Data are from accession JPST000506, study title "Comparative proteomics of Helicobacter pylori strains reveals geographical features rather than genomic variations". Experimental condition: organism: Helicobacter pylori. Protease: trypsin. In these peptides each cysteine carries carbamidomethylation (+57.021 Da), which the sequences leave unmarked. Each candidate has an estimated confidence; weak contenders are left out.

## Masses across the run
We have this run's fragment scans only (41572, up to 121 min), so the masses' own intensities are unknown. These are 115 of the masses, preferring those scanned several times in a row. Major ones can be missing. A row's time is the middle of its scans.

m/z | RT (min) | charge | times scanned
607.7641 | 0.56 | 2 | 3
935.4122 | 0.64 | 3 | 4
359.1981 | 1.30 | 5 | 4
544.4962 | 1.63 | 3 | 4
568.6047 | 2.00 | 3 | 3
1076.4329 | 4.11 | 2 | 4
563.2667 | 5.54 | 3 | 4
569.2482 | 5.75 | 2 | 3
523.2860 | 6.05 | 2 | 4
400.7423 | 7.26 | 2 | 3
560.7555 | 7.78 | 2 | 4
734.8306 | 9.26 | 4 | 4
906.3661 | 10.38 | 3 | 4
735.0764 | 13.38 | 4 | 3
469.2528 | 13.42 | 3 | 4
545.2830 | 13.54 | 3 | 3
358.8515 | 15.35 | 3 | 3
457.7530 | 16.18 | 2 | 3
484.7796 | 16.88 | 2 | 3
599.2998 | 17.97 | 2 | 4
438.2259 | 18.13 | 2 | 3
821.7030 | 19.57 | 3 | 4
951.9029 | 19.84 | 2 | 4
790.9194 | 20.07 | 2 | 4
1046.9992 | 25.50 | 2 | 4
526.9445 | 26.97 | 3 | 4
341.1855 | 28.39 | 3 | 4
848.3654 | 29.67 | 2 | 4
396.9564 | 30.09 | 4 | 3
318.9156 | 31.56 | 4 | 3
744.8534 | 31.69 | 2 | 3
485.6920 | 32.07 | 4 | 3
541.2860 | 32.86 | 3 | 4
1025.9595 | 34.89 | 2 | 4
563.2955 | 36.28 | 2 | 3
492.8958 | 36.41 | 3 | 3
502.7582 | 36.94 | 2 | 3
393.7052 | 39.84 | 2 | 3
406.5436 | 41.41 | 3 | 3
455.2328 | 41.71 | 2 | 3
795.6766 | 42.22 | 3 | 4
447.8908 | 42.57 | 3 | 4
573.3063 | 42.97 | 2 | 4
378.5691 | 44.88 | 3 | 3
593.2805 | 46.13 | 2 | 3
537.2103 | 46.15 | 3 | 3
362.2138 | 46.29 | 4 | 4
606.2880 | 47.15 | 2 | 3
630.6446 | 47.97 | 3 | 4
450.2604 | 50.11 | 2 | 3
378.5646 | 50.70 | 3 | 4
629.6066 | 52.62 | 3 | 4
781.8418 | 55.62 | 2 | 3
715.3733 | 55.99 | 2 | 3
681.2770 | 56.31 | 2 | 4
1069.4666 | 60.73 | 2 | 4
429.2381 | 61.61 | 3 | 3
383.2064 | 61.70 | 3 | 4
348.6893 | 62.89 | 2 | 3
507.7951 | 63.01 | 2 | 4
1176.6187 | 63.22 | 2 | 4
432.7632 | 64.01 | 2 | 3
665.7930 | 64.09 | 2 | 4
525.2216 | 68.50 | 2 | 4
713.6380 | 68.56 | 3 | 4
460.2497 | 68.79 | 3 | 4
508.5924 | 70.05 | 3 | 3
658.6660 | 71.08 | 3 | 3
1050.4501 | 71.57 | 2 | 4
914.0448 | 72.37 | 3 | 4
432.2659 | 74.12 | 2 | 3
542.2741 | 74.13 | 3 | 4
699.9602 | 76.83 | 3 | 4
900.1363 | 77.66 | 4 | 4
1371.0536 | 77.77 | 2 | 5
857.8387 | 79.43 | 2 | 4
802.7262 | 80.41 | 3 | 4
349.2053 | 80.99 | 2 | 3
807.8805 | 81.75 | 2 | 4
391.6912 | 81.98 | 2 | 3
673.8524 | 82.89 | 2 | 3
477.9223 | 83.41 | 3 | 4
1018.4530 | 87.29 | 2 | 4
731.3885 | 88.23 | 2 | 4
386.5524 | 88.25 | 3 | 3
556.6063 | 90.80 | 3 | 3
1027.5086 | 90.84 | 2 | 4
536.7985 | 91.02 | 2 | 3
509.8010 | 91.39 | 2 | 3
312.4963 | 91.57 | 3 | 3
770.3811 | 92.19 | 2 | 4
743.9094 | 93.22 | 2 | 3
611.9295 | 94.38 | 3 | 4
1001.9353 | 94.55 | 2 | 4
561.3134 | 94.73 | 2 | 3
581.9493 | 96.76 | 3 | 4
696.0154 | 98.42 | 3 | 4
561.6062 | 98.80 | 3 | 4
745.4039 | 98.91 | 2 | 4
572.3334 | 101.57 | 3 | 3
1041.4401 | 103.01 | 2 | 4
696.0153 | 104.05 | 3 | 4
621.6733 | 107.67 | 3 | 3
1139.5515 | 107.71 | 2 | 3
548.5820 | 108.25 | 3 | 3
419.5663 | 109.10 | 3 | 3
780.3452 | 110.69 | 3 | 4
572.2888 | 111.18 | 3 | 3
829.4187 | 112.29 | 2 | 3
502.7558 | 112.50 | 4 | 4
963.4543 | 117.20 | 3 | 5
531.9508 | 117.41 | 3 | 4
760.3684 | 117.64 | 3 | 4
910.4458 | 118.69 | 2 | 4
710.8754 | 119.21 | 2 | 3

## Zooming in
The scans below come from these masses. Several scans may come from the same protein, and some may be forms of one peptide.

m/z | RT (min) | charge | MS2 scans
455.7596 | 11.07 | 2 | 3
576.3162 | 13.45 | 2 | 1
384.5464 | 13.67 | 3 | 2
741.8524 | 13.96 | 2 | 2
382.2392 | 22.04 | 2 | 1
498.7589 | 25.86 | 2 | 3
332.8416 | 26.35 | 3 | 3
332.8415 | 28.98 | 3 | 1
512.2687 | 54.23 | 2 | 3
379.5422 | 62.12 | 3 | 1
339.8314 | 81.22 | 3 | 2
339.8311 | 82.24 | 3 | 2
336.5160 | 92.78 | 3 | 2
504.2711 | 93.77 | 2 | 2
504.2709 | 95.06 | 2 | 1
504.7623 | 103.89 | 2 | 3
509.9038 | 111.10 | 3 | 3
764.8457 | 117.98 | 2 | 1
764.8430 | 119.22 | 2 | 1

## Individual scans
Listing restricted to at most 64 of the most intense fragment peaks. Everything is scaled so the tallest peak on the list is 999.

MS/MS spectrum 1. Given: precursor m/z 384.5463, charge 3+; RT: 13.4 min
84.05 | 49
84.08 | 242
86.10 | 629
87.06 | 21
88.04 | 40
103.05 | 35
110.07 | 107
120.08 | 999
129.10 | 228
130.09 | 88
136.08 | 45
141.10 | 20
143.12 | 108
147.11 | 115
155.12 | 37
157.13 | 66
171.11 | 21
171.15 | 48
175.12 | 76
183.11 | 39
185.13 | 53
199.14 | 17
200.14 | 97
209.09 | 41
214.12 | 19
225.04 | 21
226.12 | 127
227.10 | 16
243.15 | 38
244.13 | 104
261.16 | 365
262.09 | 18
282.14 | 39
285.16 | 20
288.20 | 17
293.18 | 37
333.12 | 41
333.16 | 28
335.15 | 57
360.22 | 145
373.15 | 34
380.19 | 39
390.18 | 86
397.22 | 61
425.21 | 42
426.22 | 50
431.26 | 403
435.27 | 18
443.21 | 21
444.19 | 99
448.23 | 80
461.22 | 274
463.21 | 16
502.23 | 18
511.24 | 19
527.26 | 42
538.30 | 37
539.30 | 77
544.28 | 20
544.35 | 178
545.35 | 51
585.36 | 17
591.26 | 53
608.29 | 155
Ion assignments:
147.11 → y1
261.16 → y2
360.22 → y3
431.26 → y4
390.18 → b3
461.22 → b4
608.29 → b5
129.10 → y1-H2O
130.09 → y1-NH3
243.15 → y2-H2O
244.13 → y2-NH3
373.15 → b3-NH3
397.22 → b4-CH4SO
443.21 → b4-H2O
444.19 → b4-NH3
591.26 → b5-NH3
143.12 → int. AV-CO
157.13 → int. LA-CO
171.11 → int. AV
185.13 → int. LA
214.12 → int. VN
262.09 → int. M[+15.9949]N
285.16 → int. AVN
333.12 → int. M[+15.9949]NA
84.08 → K-NH3 immonium
86.10 → L/I immonium
87.06 → N immonium
120.08 → F immonium
Putative IDs:
1. KM[+15.9949]NAFLAVNK (confidence 0.99)

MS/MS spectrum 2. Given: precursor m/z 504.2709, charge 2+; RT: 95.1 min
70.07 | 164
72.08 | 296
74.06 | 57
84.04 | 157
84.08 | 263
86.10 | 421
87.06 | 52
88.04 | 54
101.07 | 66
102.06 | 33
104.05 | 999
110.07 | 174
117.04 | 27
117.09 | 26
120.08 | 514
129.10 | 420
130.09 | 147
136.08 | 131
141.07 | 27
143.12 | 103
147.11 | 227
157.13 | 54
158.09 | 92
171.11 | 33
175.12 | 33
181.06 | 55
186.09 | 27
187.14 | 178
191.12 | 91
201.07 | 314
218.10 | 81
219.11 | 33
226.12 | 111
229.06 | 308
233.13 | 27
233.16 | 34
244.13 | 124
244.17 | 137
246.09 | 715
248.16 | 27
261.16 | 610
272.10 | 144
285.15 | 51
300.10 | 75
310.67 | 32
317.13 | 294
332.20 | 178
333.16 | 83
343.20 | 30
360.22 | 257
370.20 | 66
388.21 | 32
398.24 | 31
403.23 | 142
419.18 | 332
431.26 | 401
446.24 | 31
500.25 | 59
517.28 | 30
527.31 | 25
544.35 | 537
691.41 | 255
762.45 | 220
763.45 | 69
Relative to scan 1, the neutral mass is about 144.09 Da lighter. Shared peaks include scan 1's y1, y2, y3 and y4. Shifted by that mass: that scan's b3 to 246.09 (b2 here), b4 to 317.13 (b3 here).
Ion assignments:
147.11 → y1
261.16 → y2
360.22 → y3
431.26 → y4
544.35 → y5
691.41 → y6
762.45 → y7
246.09 → b2
317.13 → b3
129.10 → y1-H2O
130.09 → y1-NH3
244.13 → y2-NH3
343.20 → y3-NH3
229.06 → b2-NH3
300.10 → b3-NH3
218.10 → a2
143.12 → int. AV-CO
158.09 → int. NA-CO
171.11 → int. AV
186.09 → int. NA
191.12 → int. AF-CO
219.11 → int. AF
285.15 → int. AVN
332.20 → int. AFL
333.16 → int. NAF
398.24 → int. LAVN
446.24 → int. NAFL
72.08 → V immonium
84.08 → K-NH3 immonium
86.10 → L/I immonium
87.06 → N immonium
104.05 → M immonium
120.08 → F immonium
Putative IDs:
1. MNAFLAVNK (confidence 0.99)

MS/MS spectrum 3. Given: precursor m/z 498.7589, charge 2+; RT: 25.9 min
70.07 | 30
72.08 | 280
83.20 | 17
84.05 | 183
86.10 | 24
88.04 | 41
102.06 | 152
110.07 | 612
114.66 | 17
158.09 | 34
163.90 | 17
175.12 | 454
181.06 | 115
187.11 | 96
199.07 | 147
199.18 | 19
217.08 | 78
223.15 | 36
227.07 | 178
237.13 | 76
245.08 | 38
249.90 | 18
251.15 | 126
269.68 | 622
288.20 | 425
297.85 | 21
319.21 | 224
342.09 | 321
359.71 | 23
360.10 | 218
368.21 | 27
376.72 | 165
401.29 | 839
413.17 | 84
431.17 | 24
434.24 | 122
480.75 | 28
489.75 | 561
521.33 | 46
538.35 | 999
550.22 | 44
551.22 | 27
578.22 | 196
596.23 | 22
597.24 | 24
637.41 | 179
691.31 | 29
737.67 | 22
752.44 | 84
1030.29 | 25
Ion assignments:
175.12 → y1
288.20 → y2
401.29 → y3
538.35 → y4
269.68 → y4++
637.41 → y5
319.21 → y5++
752.44 → y6
376.72 → y6++
434.24 → y7++
245.08 → b2
360.10 → b3
596.23 → b5
158.09 → y1-NH3
368.21 → y6-NH3++
227.07 → b2-H2O
342.09 → b3-H2O
578.22 → b5-H2O
691.31 → b6-H2O
102.06 → a1
217.08 → a2
489.75 → p-H2O++
223.15 → int. HL-CO
237.13 → int. VH
251.15 → int. HL
72.08 → V immonium
84.05 → E-H2O immonium
86.10 → L/I immonium
88.04 → D immonium
110.07 → H immonium
Putative IDs:
1. EDDVHLLR (confidence 0.99)

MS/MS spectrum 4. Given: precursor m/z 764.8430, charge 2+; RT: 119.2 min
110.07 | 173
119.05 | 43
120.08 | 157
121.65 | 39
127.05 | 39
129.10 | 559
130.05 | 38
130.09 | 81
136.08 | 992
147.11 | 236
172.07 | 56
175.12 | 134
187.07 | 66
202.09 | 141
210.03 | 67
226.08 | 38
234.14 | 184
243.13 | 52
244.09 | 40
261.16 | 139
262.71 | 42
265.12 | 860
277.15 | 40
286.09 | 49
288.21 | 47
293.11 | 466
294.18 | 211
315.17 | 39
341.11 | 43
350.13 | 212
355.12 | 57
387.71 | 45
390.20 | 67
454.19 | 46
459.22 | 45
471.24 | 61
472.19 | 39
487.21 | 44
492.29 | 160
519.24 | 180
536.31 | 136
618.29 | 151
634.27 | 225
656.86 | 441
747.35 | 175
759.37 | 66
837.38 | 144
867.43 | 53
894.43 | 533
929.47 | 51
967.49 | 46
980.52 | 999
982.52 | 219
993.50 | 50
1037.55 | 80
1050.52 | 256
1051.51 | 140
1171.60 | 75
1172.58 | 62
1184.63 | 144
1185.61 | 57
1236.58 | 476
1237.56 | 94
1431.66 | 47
Ion assignments:
147.11 → y1
261.16 → y2
390.20 → y3
519.24 → y4
634.27 → y5
747.35 → y6
894.43 → y7
993.50 → y8
1050.52 → y9
1236.58 → y11
293.11 → b2
350.13 → b3
129.10 → y1-H2O
130.09 → y1-NH3
265.12 → a2
187.07 → int. EG
226.08 → int. EN-H2O
244.09 → int. EN
487.21 → int. LDQ[+0.9840]E
120.08 → F immonium
136.08 → Y immonium
Putative IDs:
1. YEGEGVFLDQ[+0.9840]ENK (confidence 0.99)

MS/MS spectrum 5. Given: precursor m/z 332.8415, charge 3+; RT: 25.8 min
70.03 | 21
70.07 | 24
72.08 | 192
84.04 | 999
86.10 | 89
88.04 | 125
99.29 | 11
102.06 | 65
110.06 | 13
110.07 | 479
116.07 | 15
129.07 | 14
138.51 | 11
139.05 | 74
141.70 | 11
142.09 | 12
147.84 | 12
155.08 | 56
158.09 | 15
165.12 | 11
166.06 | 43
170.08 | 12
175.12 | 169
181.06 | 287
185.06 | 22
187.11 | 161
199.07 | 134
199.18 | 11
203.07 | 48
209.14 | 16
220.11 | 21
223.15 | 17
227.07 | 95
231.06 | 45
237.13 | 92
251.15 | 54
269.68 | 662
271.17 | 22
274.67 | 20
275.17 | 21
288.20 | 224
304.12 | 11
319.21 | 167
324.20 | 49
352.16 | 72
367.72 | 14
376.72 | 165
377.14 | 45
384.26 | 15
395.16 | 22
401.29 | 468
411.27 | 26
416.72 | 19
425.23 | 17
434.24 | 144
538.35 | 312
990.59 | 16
The same neutral mass as scan 3, at another charge and at about the same time. Shared peaks include scan 3's y1, y2, y3, y4, y4++, y5++, y6++ and y7++.
Ion assignments:
175.12 → y1
288.20 → y2
401.29 → y3
538.35 → y4
269.68 → y4++
319.21 → y5++
376.72 → y6++
434.24 → y7++
158.09 → y1-NH3
271.17 → y2-NH3
384.26 → y3-NH3
367.72 → y6-H2O++
425.23 → y7-H2O++
227.07 → b2-H2O
102.06 → a1
203.07 → int. DD-CO
209.14 → int. VH-CO
223.15 → int. HL-CO
231.06 → int. DD
237.13 → int. VH
251.15 → int. HL
352.16 → int. DVH
72.08 → V immonium
84.04 → E-H2O immonium
86.10 → L/I immonium
88.04 → D immonium
110.07 → H immonium
Putative IDs:
1. EDDVHLLR (confidence 0.99)

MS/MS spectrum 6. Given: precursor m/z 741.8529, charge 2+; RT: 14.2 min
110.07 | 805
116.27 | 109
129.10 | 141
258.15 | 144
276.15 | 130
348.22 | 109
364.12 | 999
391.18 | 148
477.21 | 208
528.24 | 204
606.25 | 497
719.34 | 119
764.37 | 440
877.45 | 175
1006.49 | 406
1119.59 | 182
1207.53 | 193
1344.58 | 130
Ion assignments:
276.15 → y2
391.18 → y3
528.24 → y4
764.37 → y6
877.45 → y7
1006.49 → y8
1119.59 → y9
364.12 → b3
477.21 → b4
606.25 → b5
719.34 → b6
129.10 → y1-H2O
258.15 → y2-H2O
110.07 → H immonium
Putative IDs:
1. EN[-17.0265]HLEIHVHDEK (confidence 0.70)
2. another sequence or form (confidence 0.30)

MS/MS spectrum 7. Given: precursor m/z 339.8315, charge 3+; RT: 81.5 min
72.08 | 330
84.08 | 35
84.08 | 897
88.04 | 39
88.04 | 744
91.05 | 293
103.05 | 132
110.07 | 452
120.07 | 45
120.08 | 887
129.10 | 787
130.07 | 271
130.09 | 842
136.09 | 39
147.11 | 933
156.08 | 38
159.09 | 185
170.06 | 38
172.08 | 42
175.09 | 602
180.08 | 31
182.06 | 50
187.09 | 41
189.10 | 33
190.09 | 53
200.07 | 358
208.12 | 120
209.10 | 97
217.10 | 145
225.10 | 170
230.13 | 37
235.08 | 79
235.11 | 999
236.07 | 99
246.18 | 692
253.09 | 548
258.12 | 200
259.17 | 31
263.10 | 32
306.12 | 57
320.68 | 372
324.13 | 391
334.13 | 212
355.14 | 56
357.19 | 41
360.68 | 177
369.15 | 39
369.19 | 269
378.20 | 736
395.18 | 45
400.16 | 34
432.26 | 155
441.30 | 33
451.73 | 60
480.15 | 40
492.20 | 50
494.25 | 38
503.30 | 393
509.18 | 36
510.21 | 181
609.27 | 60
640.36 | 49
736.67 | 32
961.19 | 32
Ion assignments:
147.11 → y1
246.18 → y2
432.26 → y3
503.30 → y4
640.36 → y5
320.68 → y5++
378.20 → y6++
451.73 → y7++
263.10 → b2
129.10 → y1-H2O
130.09 → y1-NH3
208.12 → y3-NH3++
369.19 → y6-H2O++
88.04 → a1
235.11 → a2
209.10 → int. HA
225.10 → int. DH-CO
230.13 → int. AW-CO
253.09 → int. DH
258.12 → int. AW
324.13 → int. DHA
357.19 → int. AWV
395.18 → int. HAW
400.16 → int. FDH
494.25 → int. HAWV
510.21 → int. DHAW
72.08 → V immonium
84.08 → K-NH3 immonium
110.07 → H immonium
120.08 → F immonium
159.09 → W immonium
Putative IDs:
1. DFDHAWVK (confidence 0.99)

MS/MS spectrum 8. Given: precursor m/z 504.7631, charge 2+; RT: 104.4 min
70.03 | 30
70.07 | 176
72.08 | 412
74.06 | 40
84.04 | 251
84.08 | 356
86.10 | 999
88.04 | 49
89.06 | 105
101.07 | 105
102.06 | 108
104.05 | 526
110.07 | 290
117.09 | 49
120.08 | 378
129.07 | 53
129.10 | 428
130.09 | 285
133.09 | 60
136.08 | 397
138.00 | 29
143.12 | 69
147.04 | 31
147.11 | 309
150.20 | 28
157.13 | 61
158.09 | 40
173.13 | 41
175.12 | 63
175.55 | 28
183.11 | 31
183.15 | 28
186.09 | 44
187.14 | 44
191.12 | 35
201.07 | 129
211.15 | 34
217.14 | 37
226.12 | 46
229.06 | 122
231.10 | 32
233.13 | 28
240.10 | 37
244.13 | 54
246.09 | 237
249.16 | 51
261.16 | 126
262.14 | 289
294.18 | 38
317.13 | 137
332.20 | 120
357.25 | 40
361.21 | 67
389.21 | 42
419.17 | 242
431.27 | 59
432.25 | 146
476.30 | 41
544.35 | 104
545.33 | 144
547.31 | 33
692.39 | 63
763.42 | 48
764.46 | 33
Compared with scan 2, the neutral mass is about 0.98 Da heavier. Shared peaks include that scan's b2, b3 and y1. Shifted by that mass: that scan's y2 to 262.14, y3 to 361.21, y4 to 432.25, y5 to 545.33, y6 to 692.39.
Ion assignments:
147.11 → y1
262.14 → y2
361.21 → y3
432.25 → y4
545.33 → y5
692.39 → y6
763.42 → y7
246.09 → b2
317.13 → b3
129.10 → y1-H2O
130.09 → y1-NH3
244.13 → y2-H2O
229.06 → b2-NH3
158.09 → int. NA-CO
186.09 → int. NA
332.20 → int. AFL
431.27 → int. FLAV
72.08 → V immonium
84.08 → K-NH3 immonium
86.10 → L/I immonium
104.05 → M immonium
120.08 → F immonium
Putative IDs:
1. MNAFLAVN[+0.9840]K (confidence 0.98)

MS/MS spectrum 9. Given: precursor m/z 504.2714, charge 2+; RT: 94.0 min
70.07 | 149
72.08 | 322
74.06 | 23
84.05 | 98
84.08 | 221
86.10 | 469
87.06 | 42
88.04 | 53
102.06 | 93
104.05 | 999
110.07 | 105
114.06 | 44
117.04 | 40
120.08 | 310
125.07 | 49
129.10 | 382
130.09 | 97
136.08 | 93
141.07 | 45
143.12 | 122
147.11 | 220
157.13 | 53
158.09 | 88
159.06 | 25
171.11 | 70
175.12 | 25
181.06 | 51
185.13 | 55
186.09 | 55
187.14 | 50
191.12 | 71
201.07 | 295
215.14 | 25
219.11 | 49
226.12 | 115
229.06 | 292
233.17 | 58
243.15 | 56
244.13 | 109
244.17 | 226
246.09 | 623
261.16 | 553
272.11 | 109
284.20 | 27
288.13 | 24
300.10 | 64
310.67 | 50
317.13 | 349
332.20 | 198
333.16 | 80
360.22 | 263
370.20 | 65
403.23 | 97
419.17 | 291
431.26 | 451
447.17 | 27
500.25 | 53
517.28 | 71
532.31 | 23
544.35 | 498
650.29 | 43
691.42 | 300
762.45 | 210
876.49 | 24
The same precursor as scan 2. Shared peaks include that scan's b3, y1, y2, y3, y4, y5, y6 and y7.
Ion assignments:
147.11 → y1
261.16 → y2
360.22 → y3
431.26 → y4
544.35 → y5
691.42 → y6
762.45 → y7
876.49 → y8
246.09 → b2
317.13 → b3
129.10 → y1-H2O
130.09 → y1-NH3
243.15 → y2-H2O
244.13 → y2-NH3
229.06 → b2-NH3
300.10 → b3-NH3
447.17 → b4-NH3
143.12 → int. AV-CO
157.13 → int. LA-CO
158.09 → int. NA-CO
171.11 → int. AV
185.13 → int. LA
186.09 → int. NA
191.12 → int. AF-CO
219.11 → int. AF
284.20 → int. LAV
332.20 → int. AFL
333.16 → int. NAF
403.23 → int. AFLA
72.08 → V immonium
84.08 → K-NH3 immonium
86.10 → L/I immonium
87.06 → N immonium
104.05 → M immonium
120.08 → F immonium
Putative IDs:
1. MNAFLAVNK (confidence 0.99)

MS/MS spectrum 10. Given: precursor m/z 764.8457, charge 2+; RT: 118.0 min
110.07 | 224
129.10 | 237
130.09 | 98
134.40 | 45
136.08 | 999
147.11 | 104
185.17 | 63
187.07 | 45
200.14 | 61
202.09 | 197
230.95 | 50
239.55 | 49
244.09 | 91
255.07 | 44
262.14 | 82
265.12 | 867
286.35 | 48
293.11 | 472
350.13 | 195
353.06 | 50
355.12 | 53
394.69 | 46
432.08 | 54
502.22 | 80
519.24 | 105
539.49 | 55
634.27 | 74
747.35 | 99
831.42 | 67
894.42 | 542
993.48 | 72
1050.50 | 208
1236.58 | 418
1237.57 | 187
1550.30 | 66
The same precursor as scan 4. A modification may sit on another residue here, which would move the fragments between the two sites. Recurring here: scan 4's y1, y4, y5, y6, y7, y8, y9 and y11.
Ion assignments:
147.11 → y1
262.14 → y2
519.24 → y4
634.27 → y5
747.35 → y6
894.42 → y7
993.48 → y8
1050.50 → y9
1236.58 → y11
293.11 → b2
350.13 → b3
129.10 → y1-H2O
130.09 → y1-NH3
502.22 → y4-NH3
265.12 → a2
187.07 → int. EG
244.09 → int. DQ
136.08 → Y immonium
Putative IDs:
1. YEGEGVFLDQEN[+0.9840]K (confidence 0.99)

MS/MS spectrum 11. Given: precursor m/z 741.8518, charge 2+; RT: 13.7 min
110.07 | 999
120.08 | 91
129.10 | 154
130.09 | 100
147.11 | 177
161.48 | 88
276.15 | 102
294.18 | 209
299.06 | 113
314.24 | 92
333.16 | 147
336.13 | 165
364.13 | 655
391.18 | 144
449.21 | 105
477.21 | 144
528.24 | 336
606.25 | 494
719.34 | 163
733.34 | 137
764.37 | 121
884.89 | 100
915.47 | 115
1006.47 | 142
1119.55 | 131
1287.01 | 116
Ion assignments:
147.11 → y1
276.15 → y2
391.18 → y3
528.24 → y4
764.37 → y6
364.13 → b3
477.21 → b4
606.25 → b5
719.34 → b6
129.10 → y1-H2O
130.09 → y1-NH3
336.13 → a3
733.34 → p-NH3++
110.07 → H immonium
Putative IDs:
1. EN[-17.0265]HLEIHVHDEK (confidence 0.70)
2. another sequence or form (confidence 0.30)

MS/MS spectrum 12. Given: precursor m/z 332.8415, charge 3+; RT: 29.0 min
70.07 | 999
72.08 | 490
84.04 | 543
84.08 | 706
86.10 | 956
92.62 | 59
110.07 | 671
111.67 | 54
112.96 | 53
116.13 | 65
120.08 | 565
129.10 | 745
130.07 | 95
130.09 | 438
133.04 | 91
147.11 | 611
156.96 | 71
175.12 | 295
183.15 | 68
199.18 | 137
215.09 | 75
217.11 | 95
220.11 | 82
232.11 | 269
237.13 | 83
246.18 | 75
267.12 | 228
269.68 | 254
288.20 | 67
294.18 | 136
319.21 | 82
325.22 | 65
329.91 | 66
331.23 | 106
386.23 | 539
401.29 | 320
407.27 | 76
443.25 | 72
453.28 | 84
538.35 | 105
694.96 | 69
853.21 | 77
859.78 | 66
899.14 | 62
The same precursor as scan 5, but 3 min later. Recurring here: scan 5's y1, y2, y3, y4, y4++ and y5++.
Ion assignments:
175.12 → y1
288.20 → y2
401.29 → y3
538.35 → y4
269.68 → y4++
319.21 → y5++
72.08 → V immonium
84.04 → E-H2O immonium
86.10 → L/I immonium
110.07 → H immonium
Putative IDs:
1. EDDVHLLR (confidence 0.99)

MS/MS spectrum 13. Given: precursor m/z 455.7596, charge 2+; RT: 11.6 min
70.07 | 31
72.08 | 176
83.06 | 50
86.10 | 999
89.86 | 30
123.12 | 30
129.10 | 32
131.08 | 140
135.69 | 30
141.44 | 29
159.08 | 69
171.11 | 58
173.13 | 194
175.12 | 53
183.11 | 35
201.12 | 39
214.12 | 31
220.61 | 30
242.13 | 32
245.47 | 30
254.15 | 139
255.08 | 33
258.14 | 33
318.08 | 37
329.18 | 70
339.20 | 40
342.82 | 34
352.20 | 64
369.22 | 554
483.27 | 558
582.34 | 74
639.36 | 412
Ion assignments:
175.12 → y1
369.22 → y3
483.27 → y4
242.13 → y4++
582.34 → y5
159.08 → b2
329.18 → b4
352.20 → y3-NH3
254.15 → b3-H2O
131.08 → a2
171.11 → int. LG
173.13 → int. SL-CO
183.11 → int. SL-H2O
201.12 → int. SL
214.12 → int. VN
258.14 → int. SLG
70.07 → P immonium
72.08 → V immonium
86.10 → L/I immonium
Putative IDs:
1. ASLGVNPPR (confidence 0.99)

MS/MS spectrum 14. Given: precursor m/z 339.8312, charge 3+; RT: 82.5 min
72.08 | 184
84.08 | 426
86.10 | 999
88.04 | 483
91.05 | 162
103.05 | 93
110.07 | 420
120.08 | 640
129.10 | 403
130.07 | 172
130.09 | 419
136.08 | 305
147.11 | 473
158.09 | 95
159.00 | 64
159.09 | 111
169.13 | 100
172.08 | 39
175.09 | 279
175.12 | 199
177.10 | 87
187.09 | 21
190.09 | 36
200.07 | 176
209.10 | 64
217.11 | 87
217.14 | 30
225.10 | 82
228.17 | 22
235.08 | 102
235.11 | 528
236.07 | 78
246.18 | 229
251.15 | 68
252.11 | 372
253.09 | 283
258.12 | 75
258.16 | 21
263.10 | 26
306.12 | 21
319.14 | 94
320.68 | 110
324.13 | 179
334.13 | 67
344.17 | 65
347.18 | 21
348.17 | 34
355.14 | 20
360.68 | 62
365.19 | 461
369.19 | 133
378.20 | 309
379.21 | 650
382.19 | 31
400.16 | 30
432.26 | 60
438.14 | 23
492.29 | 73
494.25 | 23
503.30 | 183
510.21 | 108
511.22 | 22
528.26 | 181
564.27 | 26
The same precursor as scan 7. Shared peaks include that scan's b2, y1, y2, y3, y4, y5++ and y6++.
Ion assignments:
147.11 → y1
246.18 → y2
432.26 → y3
503.30 → y4
320.68 → y5++
378.20 → y6++
263.10 → b2
129.10 → y1-H2O
130.09 → y1-NH3
228.17 → y2-H2O
369.19 → y6-H2O++
88.04 → a1
235.11 → a2
324.13 → int. DHA
400.16 → int. FDH
494.25 → int. HAWV
510.21 → int. DHAW
72.08 → V immonium
84.08 → K-NH3 immonium
110.07 → H immonium
120.08 → F immonium
159.09 → W immonium
Putative IDs:
1. DFDHAWVK (confidence 0.99)

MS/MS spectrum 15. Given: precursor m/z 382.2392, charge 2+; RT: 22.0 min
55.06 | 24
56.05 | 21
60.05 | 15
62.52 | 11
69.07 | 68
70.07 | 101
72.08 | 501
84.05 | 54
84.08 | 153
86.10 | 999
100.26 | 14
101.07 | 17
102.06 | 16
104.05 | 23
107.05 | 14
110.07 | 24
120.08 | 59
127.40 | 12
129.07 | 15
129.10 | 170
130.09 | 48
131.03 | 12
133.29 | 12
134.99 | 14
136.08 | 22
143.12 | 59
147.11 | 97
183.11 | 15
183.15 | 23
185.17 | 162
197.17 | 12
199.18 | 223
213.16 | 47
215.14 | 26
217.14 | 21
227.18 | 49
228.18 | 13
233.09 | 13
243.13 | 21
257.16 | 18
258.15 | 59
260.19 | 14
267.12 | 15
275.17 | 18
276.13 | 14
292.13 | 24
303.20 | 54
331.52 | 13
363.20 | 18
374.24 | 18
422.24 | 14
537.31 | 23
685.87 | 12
Ion assignments:
147.11 → y1
303.20 → y3
374.24 → y4
537.31 → y5
227.18 → b2
129.10 → y1-H2O
130.09 → y1-NH3
199.18 → a2
101.07 → int. AG-CO
129.07 → int. AG
292.13 → int. YAG
72.08 → V immonium
84.08 → K-NH3 immonium
86.10 → L/I immonium
136.08 → Y immonium
Putative IDs:
1. ILYAGVK (confidence 0.85)
2. another sequence or form (confidence 0.15)

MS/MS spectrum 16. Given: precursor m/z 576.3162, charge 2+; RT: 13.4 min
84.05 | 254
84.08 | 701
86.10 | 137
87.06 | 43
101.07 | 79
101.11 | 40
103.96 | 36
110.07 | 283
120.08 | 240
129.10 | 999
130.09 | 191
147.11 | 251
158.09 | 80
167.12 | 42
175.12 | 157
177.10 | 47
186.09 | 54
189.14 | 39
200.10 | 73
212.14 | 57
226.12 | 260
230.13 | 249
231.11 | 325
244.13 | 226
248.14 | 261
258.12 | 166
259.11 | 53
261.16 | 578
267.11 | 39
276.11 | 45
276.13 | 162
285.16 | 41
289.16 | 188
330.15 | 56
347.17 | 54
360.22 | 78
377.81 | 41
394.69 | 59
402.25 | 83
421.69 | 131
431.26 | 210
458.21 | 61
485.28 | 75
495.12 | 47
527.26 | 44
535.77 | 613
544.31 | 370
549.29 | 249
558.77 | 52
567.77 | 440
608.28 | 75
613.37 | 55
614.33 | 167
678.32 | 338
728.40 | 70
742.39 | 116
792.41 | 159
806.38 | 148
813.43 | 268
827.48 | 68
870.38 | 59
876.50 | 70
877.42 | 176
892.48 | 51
Same neutral mass as scan 1, in a different charge state and at about the same time. The peaks in common include that scan's b5, y1, y2, y3 and y4.
Ion assignments:
147.11 → y1
261.16 → y2
360.22 → y3
431.26 → y4
876.50 → y8
276.13 → b2
608.28 → b5
792.41 → b7
129.10 → y1-H2O
130.09 → y1-NH3
244.13 → y2-NH3
212.14 → b2-CH4SO
258.12 → b2-H2O
259.11 → b2-NH3
728.40 → b7-CH4SO
827.48 → b8-CH4SO
101.11 → a1
248.14 → a2
544.31 → p-CH4SO++
285.16 → int. AVN
84.08 → K-NH3 immonium
86.10 → L/I immonium
87.06 → N immonium
120.08 → F immonium
Putative IDs:
1. KM[+15.9949]NAFLAVNK (confidence 0.99)
Looks chimeric with: QFAQEM[+15.9949]LNR (2+, m/z 576.78): y1 175.12, y2 289.16, b3 347.17, y3 402.25, y5 678.32, y6 806.38, y7 877.42

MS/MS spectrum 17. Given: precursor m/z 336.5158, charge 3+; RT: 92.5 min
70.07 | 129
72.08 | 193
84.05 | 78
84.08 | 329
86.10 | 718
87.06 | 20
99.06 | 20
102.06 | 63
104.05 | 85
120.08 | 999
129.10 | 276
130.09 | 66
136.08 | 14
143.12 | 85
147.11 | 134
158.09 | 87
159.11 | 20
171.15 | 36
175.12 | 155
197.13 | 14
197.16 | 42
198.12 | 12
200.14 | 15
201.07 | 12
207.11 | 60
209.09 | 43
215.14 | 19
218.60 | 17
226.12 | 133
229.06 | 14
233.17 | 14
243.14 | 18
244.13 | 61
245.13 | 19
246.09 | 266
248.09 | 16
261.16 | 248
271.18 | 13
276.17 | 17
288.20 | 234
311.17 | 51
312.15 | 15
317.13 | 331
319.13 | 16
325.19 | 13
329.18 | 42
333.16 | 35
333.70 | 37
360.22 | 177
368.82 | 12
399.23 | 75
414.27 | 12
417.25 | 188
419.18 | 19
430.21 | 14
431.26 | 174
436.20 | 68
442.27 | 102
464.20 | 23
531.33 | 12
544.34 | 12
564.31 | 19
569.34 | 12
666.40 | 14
Same neutral mass as scan 2, in a different charge state, but 3 min earlier. The peaks in common include that scan's b2, b3, y1, y2, y3 and y4.
Ion assignments:
147.11 → y1
261.16 → y2
360.22 → y3
431.26 → y4
246.09 → b2
317.13 → b3
464.20 → b4
129.10 → y1-H2O
130.09 → y1-NH3
243.14 → y2-H2O
244.13 → y2-NH3
229.06 → b2-NH3
436.20 → a4
333.16 → int. NAF
72.08 → V immonium
84.08 → K-NH3 immonium
86.10 → L/I immonium
87.06 → N immonium
104.05 → M immonium
120.08 → F immonium
Putative IDs:
1. MNAFLAVNK (confidence 0.99)
Looks chimeric with: KAELFELR (3+, m/z 335.86): y1 175.12, b2 200.14, y2 288.20, b3 329.18, y3 417.25, b4 442.27, y4 564.31

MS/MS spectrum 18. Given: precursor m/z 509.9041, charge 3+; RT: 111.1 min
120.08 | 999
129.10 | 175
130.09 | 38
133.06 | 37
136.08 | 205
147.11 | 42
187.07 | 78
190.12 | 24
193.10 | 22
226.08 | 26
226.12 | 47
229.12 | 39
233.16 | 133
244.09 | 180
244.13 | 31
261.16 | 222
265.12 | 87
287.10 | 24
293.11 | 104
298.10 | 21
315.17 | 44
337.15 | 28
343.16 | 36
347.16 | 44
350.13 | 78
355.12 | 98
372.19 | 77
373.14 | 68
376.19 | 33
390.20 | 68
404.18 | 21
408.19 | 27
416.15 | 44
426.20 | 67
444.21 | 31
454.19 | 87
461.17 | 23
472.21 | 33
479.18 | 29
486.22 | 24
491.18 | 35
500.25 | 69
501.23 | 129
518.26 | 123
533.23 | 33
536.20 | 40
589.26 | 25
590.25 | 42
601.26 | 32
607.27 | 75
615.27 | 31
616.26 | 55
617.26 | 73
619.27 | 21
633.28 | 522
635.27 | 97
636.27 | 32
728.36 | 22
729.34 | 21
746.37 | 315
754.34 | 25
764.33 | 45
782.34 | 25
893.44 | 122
Compared with scan 4, this peptide measures about 0.98 Da lighter. The peaks in common include that scan's b2, b3, y1, y2 and y3. Moved by the same mass: that scan's y4 to 518.26, y5 to 633.28, y6 to 746.37, y7 to 893.44.
Ion assignments:
147.11 → y1
261.16 → y2
390.20 → y3
518.26 → y4
633.28 → y5
746.37 → y6
893.44 → y7
293.11 → b2
350.13 → b3
479.18 → b4
536.20 → b5
635.27 → b6
782.34 → b7
129.10 → y1-H2O
130.09 → y1-NH3
244.13 → y2-NH3
372.19 → y3-H2O
500.25 → y4-H2O
501.23 → y4-NH3
615.27 → y5-H2O
616.26 → y5-NH3
728.36 → y6-H2O
729.34 → y6-NH3
461.17 → b4-H2O
617.26 → b6-H2O
764.33 → b7-H2O
265.12 → a2
607.27 → a6
754.34 → a7
187.07 → int. EG
229.12 → int. LD
244.09 → int. DQ
343.16 → int. GEGV
355.12 → int. DQE-H2O
373.14 → int. DQE
376.19 → int. FLD
486.22 → int. LDQE
120.08 → F immonium
136.08 → Y immonium
Putative IDs:
1. YEGEGVFLDQENK (confidence 0.99)

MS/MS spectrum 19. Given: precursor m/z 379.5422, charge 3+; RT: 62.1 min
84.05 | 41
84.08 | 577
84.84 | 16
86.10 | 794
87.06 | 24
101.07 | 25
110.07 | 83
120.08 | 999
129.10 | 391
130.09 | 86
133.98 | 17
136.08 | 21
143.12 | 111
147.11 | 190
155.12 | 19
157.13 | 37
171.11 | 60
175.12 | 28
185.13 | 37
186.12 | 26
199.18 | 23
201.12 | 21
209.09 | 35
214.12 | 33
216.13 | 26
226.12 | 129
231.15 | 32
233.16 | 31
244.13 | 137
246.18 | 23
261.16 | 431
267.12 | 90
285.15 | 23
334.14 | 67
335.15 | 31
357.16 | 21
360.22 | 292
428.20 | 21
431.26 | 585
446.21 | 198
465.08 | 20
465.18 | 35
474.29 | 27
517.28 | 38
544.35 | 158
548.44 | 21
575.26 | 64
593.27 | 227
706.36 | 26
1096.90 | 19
Compared with scan 1, this peptide measures about 15.01 Da lighter. The peaks in common include scan 1's y1, y2, y3 and y4. Shifted by that mass: scan 1's b4 to 446.21, b5 to 593.27.
Ion assignments:
147.11 → y1
261.16 → y2
360.22 → y3
431.26 → y4
216.13 → y4++
544.35 → y5
446.21 → b4
593.27 → b5
706.36 → b6
129.10 → y1-H2O
130.09 → y1-NH3
244.13 → y2-NH3
357.16 → b3-H2O
428.20 → b4-H2O
575.26 → b5-H2O
143.12 → int. AV-CO
157.13 → int. LA-CO
171.11 → int. AV
185.13 → int. LA
186.12 → int. VN-CO
214.12 → int. VN
285.15 → int. AVN
334.14 → int. N[+0.9840]AF
465.18 → int. MN[+0.9840]AF
84.08 → K-NH3 immonium
86.10 → L/I immonium
87.06 → N immonium
120.08 → F immonium
Putative IDs:
1. KMN[+0.9840]AFLAVNK (confidence 0.95)

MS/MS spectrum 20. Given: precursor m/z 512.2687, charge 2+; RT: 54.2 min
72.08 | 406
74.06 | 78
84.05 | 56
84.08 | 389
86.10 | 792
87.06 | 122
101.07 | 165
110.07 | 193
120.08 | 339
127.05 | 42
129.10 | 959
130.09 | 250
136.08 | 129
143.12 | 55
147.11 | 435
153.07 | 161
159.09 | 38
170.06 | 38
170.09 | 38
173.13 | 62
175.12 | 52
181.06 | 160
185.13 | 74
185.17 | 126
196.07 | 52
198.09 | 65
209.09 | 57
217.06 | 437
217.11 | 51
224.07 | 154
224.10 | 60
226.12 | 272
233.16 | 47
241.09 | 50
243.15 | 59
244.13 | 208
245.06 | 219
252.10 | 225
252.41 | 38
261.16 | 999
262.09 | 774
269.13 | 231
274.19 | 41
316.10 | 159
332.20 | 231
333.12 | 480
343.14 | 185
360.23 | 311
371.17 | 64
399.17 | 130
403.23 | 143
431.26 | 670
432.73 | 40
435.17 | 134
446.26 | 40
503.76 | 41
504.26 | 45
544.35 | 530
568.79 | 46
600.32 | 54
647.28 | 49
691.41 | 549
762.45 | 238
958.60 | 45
Against scan 9, the neutral mass is about 15.99 Da heavier. Shared peaks include scan 9's y1, y2, y3, y4, y5, y6 and y7. Shifted by that mass: scan 9's b2 to 262.09, b3 to 333.12.
Ion assignments:
147.11 → y1
261.16 → y2
360.23 → y3
431.26 → y4
544.35 → y5
691.41 → y6
762.45 → y7
262.09 → b2
333.12 → b3
129.10 → y1-H2O
130.09 → y1-NH3
243.15 → y2-H2O
244.13 → y2-NH3
198.09 → b2-CH4SO
245.06 → b2-NH3
269.13 → b3-CH4SO
316.10 → b3-NH3
600.32 → b6-CH4SO
647.28 → b6-NH3
185.13 → int. LA
332.20 → int. AFL
403.23 → int. AFLA
72.08 → V immonium
84.08 → K-NH3 immonium
86.10 → L/I immonium
87.06 → N immonium
120.08 → F immonium
Putative IDs:
1. M[+15.9949]NAFLAVNK (confidence 0.99)

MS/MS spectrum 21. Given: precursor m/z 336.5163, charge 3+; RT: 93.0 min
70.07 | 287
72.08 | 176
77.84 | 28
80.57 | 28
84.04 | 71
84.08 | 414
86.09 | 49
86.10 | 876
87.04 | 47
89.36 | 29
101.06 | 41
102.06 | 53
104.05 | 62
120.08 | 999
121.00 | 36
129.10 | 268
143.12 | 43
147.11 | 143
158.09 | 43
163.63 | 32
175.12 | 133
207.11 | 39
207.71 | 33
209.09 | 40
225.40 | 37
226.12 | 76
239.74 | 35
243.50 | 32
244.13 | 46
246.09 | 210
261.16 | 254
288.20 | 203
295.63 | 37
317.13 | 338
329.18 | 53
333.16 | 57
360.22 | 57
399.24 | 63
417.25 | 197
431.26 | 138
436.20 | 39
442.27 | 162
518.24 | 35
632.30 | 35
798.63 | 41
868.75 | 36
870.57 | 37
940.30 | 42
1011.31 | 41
The same neutral mass as scan 2, at another charge, but 2 min earlier. Shared peaks include scan 2's b2, b3, y1, y2, y3 and y4.
Ion assignments:
147.11 → y1
261.16 → y2
360.22 → y3
431.26 → y4
246.09 → b2
317.13 → b3
129.10 → y1-H2O
244.13 → y2-NH3
333.16 → int. NAF
72.08 → V immonium
84.08 → K-NH3 immonium
86.10 → L/I immonium
104.05 → M immonium
120.08 → F immonium
Putative IDs:
1. MNAFLAVNK (confidence 0.99)

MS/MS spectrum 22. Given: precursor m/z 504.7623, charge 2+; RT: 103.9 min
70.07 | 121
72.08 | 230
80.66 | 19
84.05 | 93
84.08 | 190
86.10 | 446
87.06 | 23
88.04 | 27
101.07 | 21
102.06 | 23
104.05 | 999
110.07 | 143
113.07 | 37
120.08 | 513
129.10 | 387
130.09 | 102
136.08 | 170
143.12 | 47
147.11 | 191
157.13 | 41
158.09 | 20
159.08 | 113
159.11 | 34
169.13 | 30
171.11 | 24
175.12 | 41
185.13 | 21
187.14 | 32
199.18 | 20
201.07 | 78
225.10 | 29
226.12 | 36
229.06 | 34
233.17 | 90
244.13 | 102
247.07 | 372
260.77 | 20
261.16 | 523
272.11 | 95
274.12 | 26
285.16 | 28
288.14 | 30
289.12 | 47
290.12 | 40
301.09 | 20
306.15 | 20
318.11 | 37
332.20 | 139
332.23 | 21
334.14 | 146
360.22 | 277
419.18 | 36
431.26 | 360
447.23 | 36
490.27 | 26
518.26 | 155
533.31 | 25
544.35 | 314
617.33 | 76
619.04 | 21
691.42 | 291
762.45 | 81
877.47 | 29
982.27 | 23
Against scan 9, the neutral mass is about 0.98 Da heavier. The peaks in common include scan 9's y1, y2, y3, y4, y5, y6 and y7. Shifted by that mass: that scan's b2 to 247.07, b3 to 318.11, y8 to 877.47.
Ion assignments:
147.11 → y1
261.16 → y2
360.22 → y3
431.26 → y4
544.35 → y5
691.42 → y6
762.45 → y7
877.47 → y8
247.07 → b2
318.11 → b3
129.10 → y1-H2O
130.09 → y1-NH3
244.13 → y2-NH3
229.06 → b2-H2O
301.09 → b3-NH3
290.12 → a3
143.12 → int. AV-CO
157.13 → int. LA-CO
171.11 → int. AV
185.13 → int. LA
332.20 → int. AFL
334.14 → int. N[+0.9840]AF
447.23 → int. N[+0.9840]AFL
72.08 → V immonium
84.08 → K-NH3 immonium
86.10 → L/I immonium
87.06 → N immonium
104.05 → M immonium
120.08 → F immonium
Putative IDs:
1. MN[+0.9840]AFLAVNK (confidence 0.99)

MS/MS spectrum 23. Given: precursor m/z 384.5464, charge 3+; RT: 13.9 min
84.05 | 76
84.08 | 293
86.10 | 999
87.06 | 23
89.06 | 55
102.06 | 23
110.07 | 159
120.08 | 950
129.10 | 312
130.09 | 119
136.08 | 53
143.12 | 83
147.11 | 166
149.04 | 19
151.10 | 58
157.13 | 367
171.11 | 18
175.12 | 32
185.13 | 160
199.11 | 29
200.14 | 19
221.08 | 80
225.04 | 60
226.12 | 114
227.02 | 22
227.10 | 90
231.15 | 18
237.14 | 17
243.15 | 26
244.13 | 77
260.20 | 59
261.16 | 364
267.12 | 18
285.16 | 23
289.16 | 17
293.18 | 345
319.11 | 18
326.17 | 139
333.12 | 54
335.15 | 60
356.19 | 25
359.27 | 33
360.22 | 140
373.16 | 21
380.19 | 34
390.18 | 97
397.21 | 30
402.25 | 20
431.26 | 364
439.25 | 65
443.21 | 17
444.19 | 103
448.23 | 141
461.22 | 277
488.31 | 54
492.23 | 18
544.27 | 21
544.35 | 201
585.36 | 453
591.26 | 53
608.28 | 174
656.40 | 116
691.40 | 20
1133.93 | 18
The same precursor as scan 1. Recurring here: scan 1's b3, b4, b5, y1, y2, y3 and y4.
Ion assignments:
147.11 → y1
261.16 → y2
360.22 → y3
431.26 → y4
544.35 → y5
390.18 → b3
461.22 → b4
608.28 → b5
129.10 → y1-H2O
130.09 → y1-NH3
243.15 → y2-H2O
244.13 → y2-NH3
443.21 → b4-H2O
444.19 → b4-NH3
591.26 → b5-NH3
143.12 → int. AV-CO
157.13 → int. LA-CO
171.11 → int. AV
185.13 → int. LA
285.16 → int. AVN
333.12 → int. M[+15.9949]NA
84.08 → K-NH3 immonium
86.10 → L/I immonium
87.06 → N immonium
120.08 → F immonium
Putative IDs:
1. KM[+15.9949]NAFLAVNK (confidence 0.99)

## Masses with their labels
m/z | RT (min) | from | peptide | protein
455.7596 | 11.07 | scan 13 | ASLGVNPPR | a variant or close relative of pepA
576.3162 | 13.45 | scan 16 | KM[+15.9949]NAFLAVNK | pepA
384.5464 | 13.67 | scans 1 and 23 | KM[+15.9949]NAFLAVNK | pepA
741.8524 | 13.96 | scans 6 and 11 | EN[-17.0265]HLEIHVHDEK (uncertain) | pepA, if the peptide is right
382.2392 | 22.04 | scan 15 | ILYAGVK | pepA
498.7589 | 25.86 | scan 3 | EDDVHLLR | pepA
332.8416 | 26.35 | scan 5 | EDDVHLLR | pepA
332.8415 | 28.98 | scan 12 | EDDVHLLR | pepA
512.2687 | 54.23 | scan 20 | M[+15.9949]NAFLAVNK | pepA
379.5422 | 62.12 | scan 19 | KMN[+0.9840]AFLAVNK | pepA
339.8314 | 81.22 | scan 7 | DFDHAWVK | a variant or close relative of pepA
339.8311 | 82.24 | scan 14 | DFDHAWVK | a variant or close relative of pepA
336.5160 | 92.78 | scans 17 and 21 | MNAFLAVNK | pepA
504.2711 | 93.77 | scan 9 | MNAFLAVNK | pepA
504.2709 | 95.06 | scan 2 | MNAFLAVNK | pepA
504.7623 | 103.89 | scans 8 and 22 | MN[+0.9840]AFLAVNK | pepA
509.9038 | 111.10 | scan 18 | YEGEGVFLDQENK | pepA
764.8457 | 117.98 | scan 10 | YEGEGVFLDQEN[+0.9840]K | pepA
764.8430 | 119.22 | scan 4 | YEGEGVFLDQ[+0.9840]ENK | pepA

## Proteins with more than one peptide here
- Scans 1, 2, 3, 4, 5, 7, 8, 9, 10, 12, 13, 14, 15, 16, 17, 18, 19, 20, 21, 22 and 23: 7 peptides of Cytosol aminopeptidase (pepA, O25294) or of its close relatives. Scans 6 and 11 may belong here too.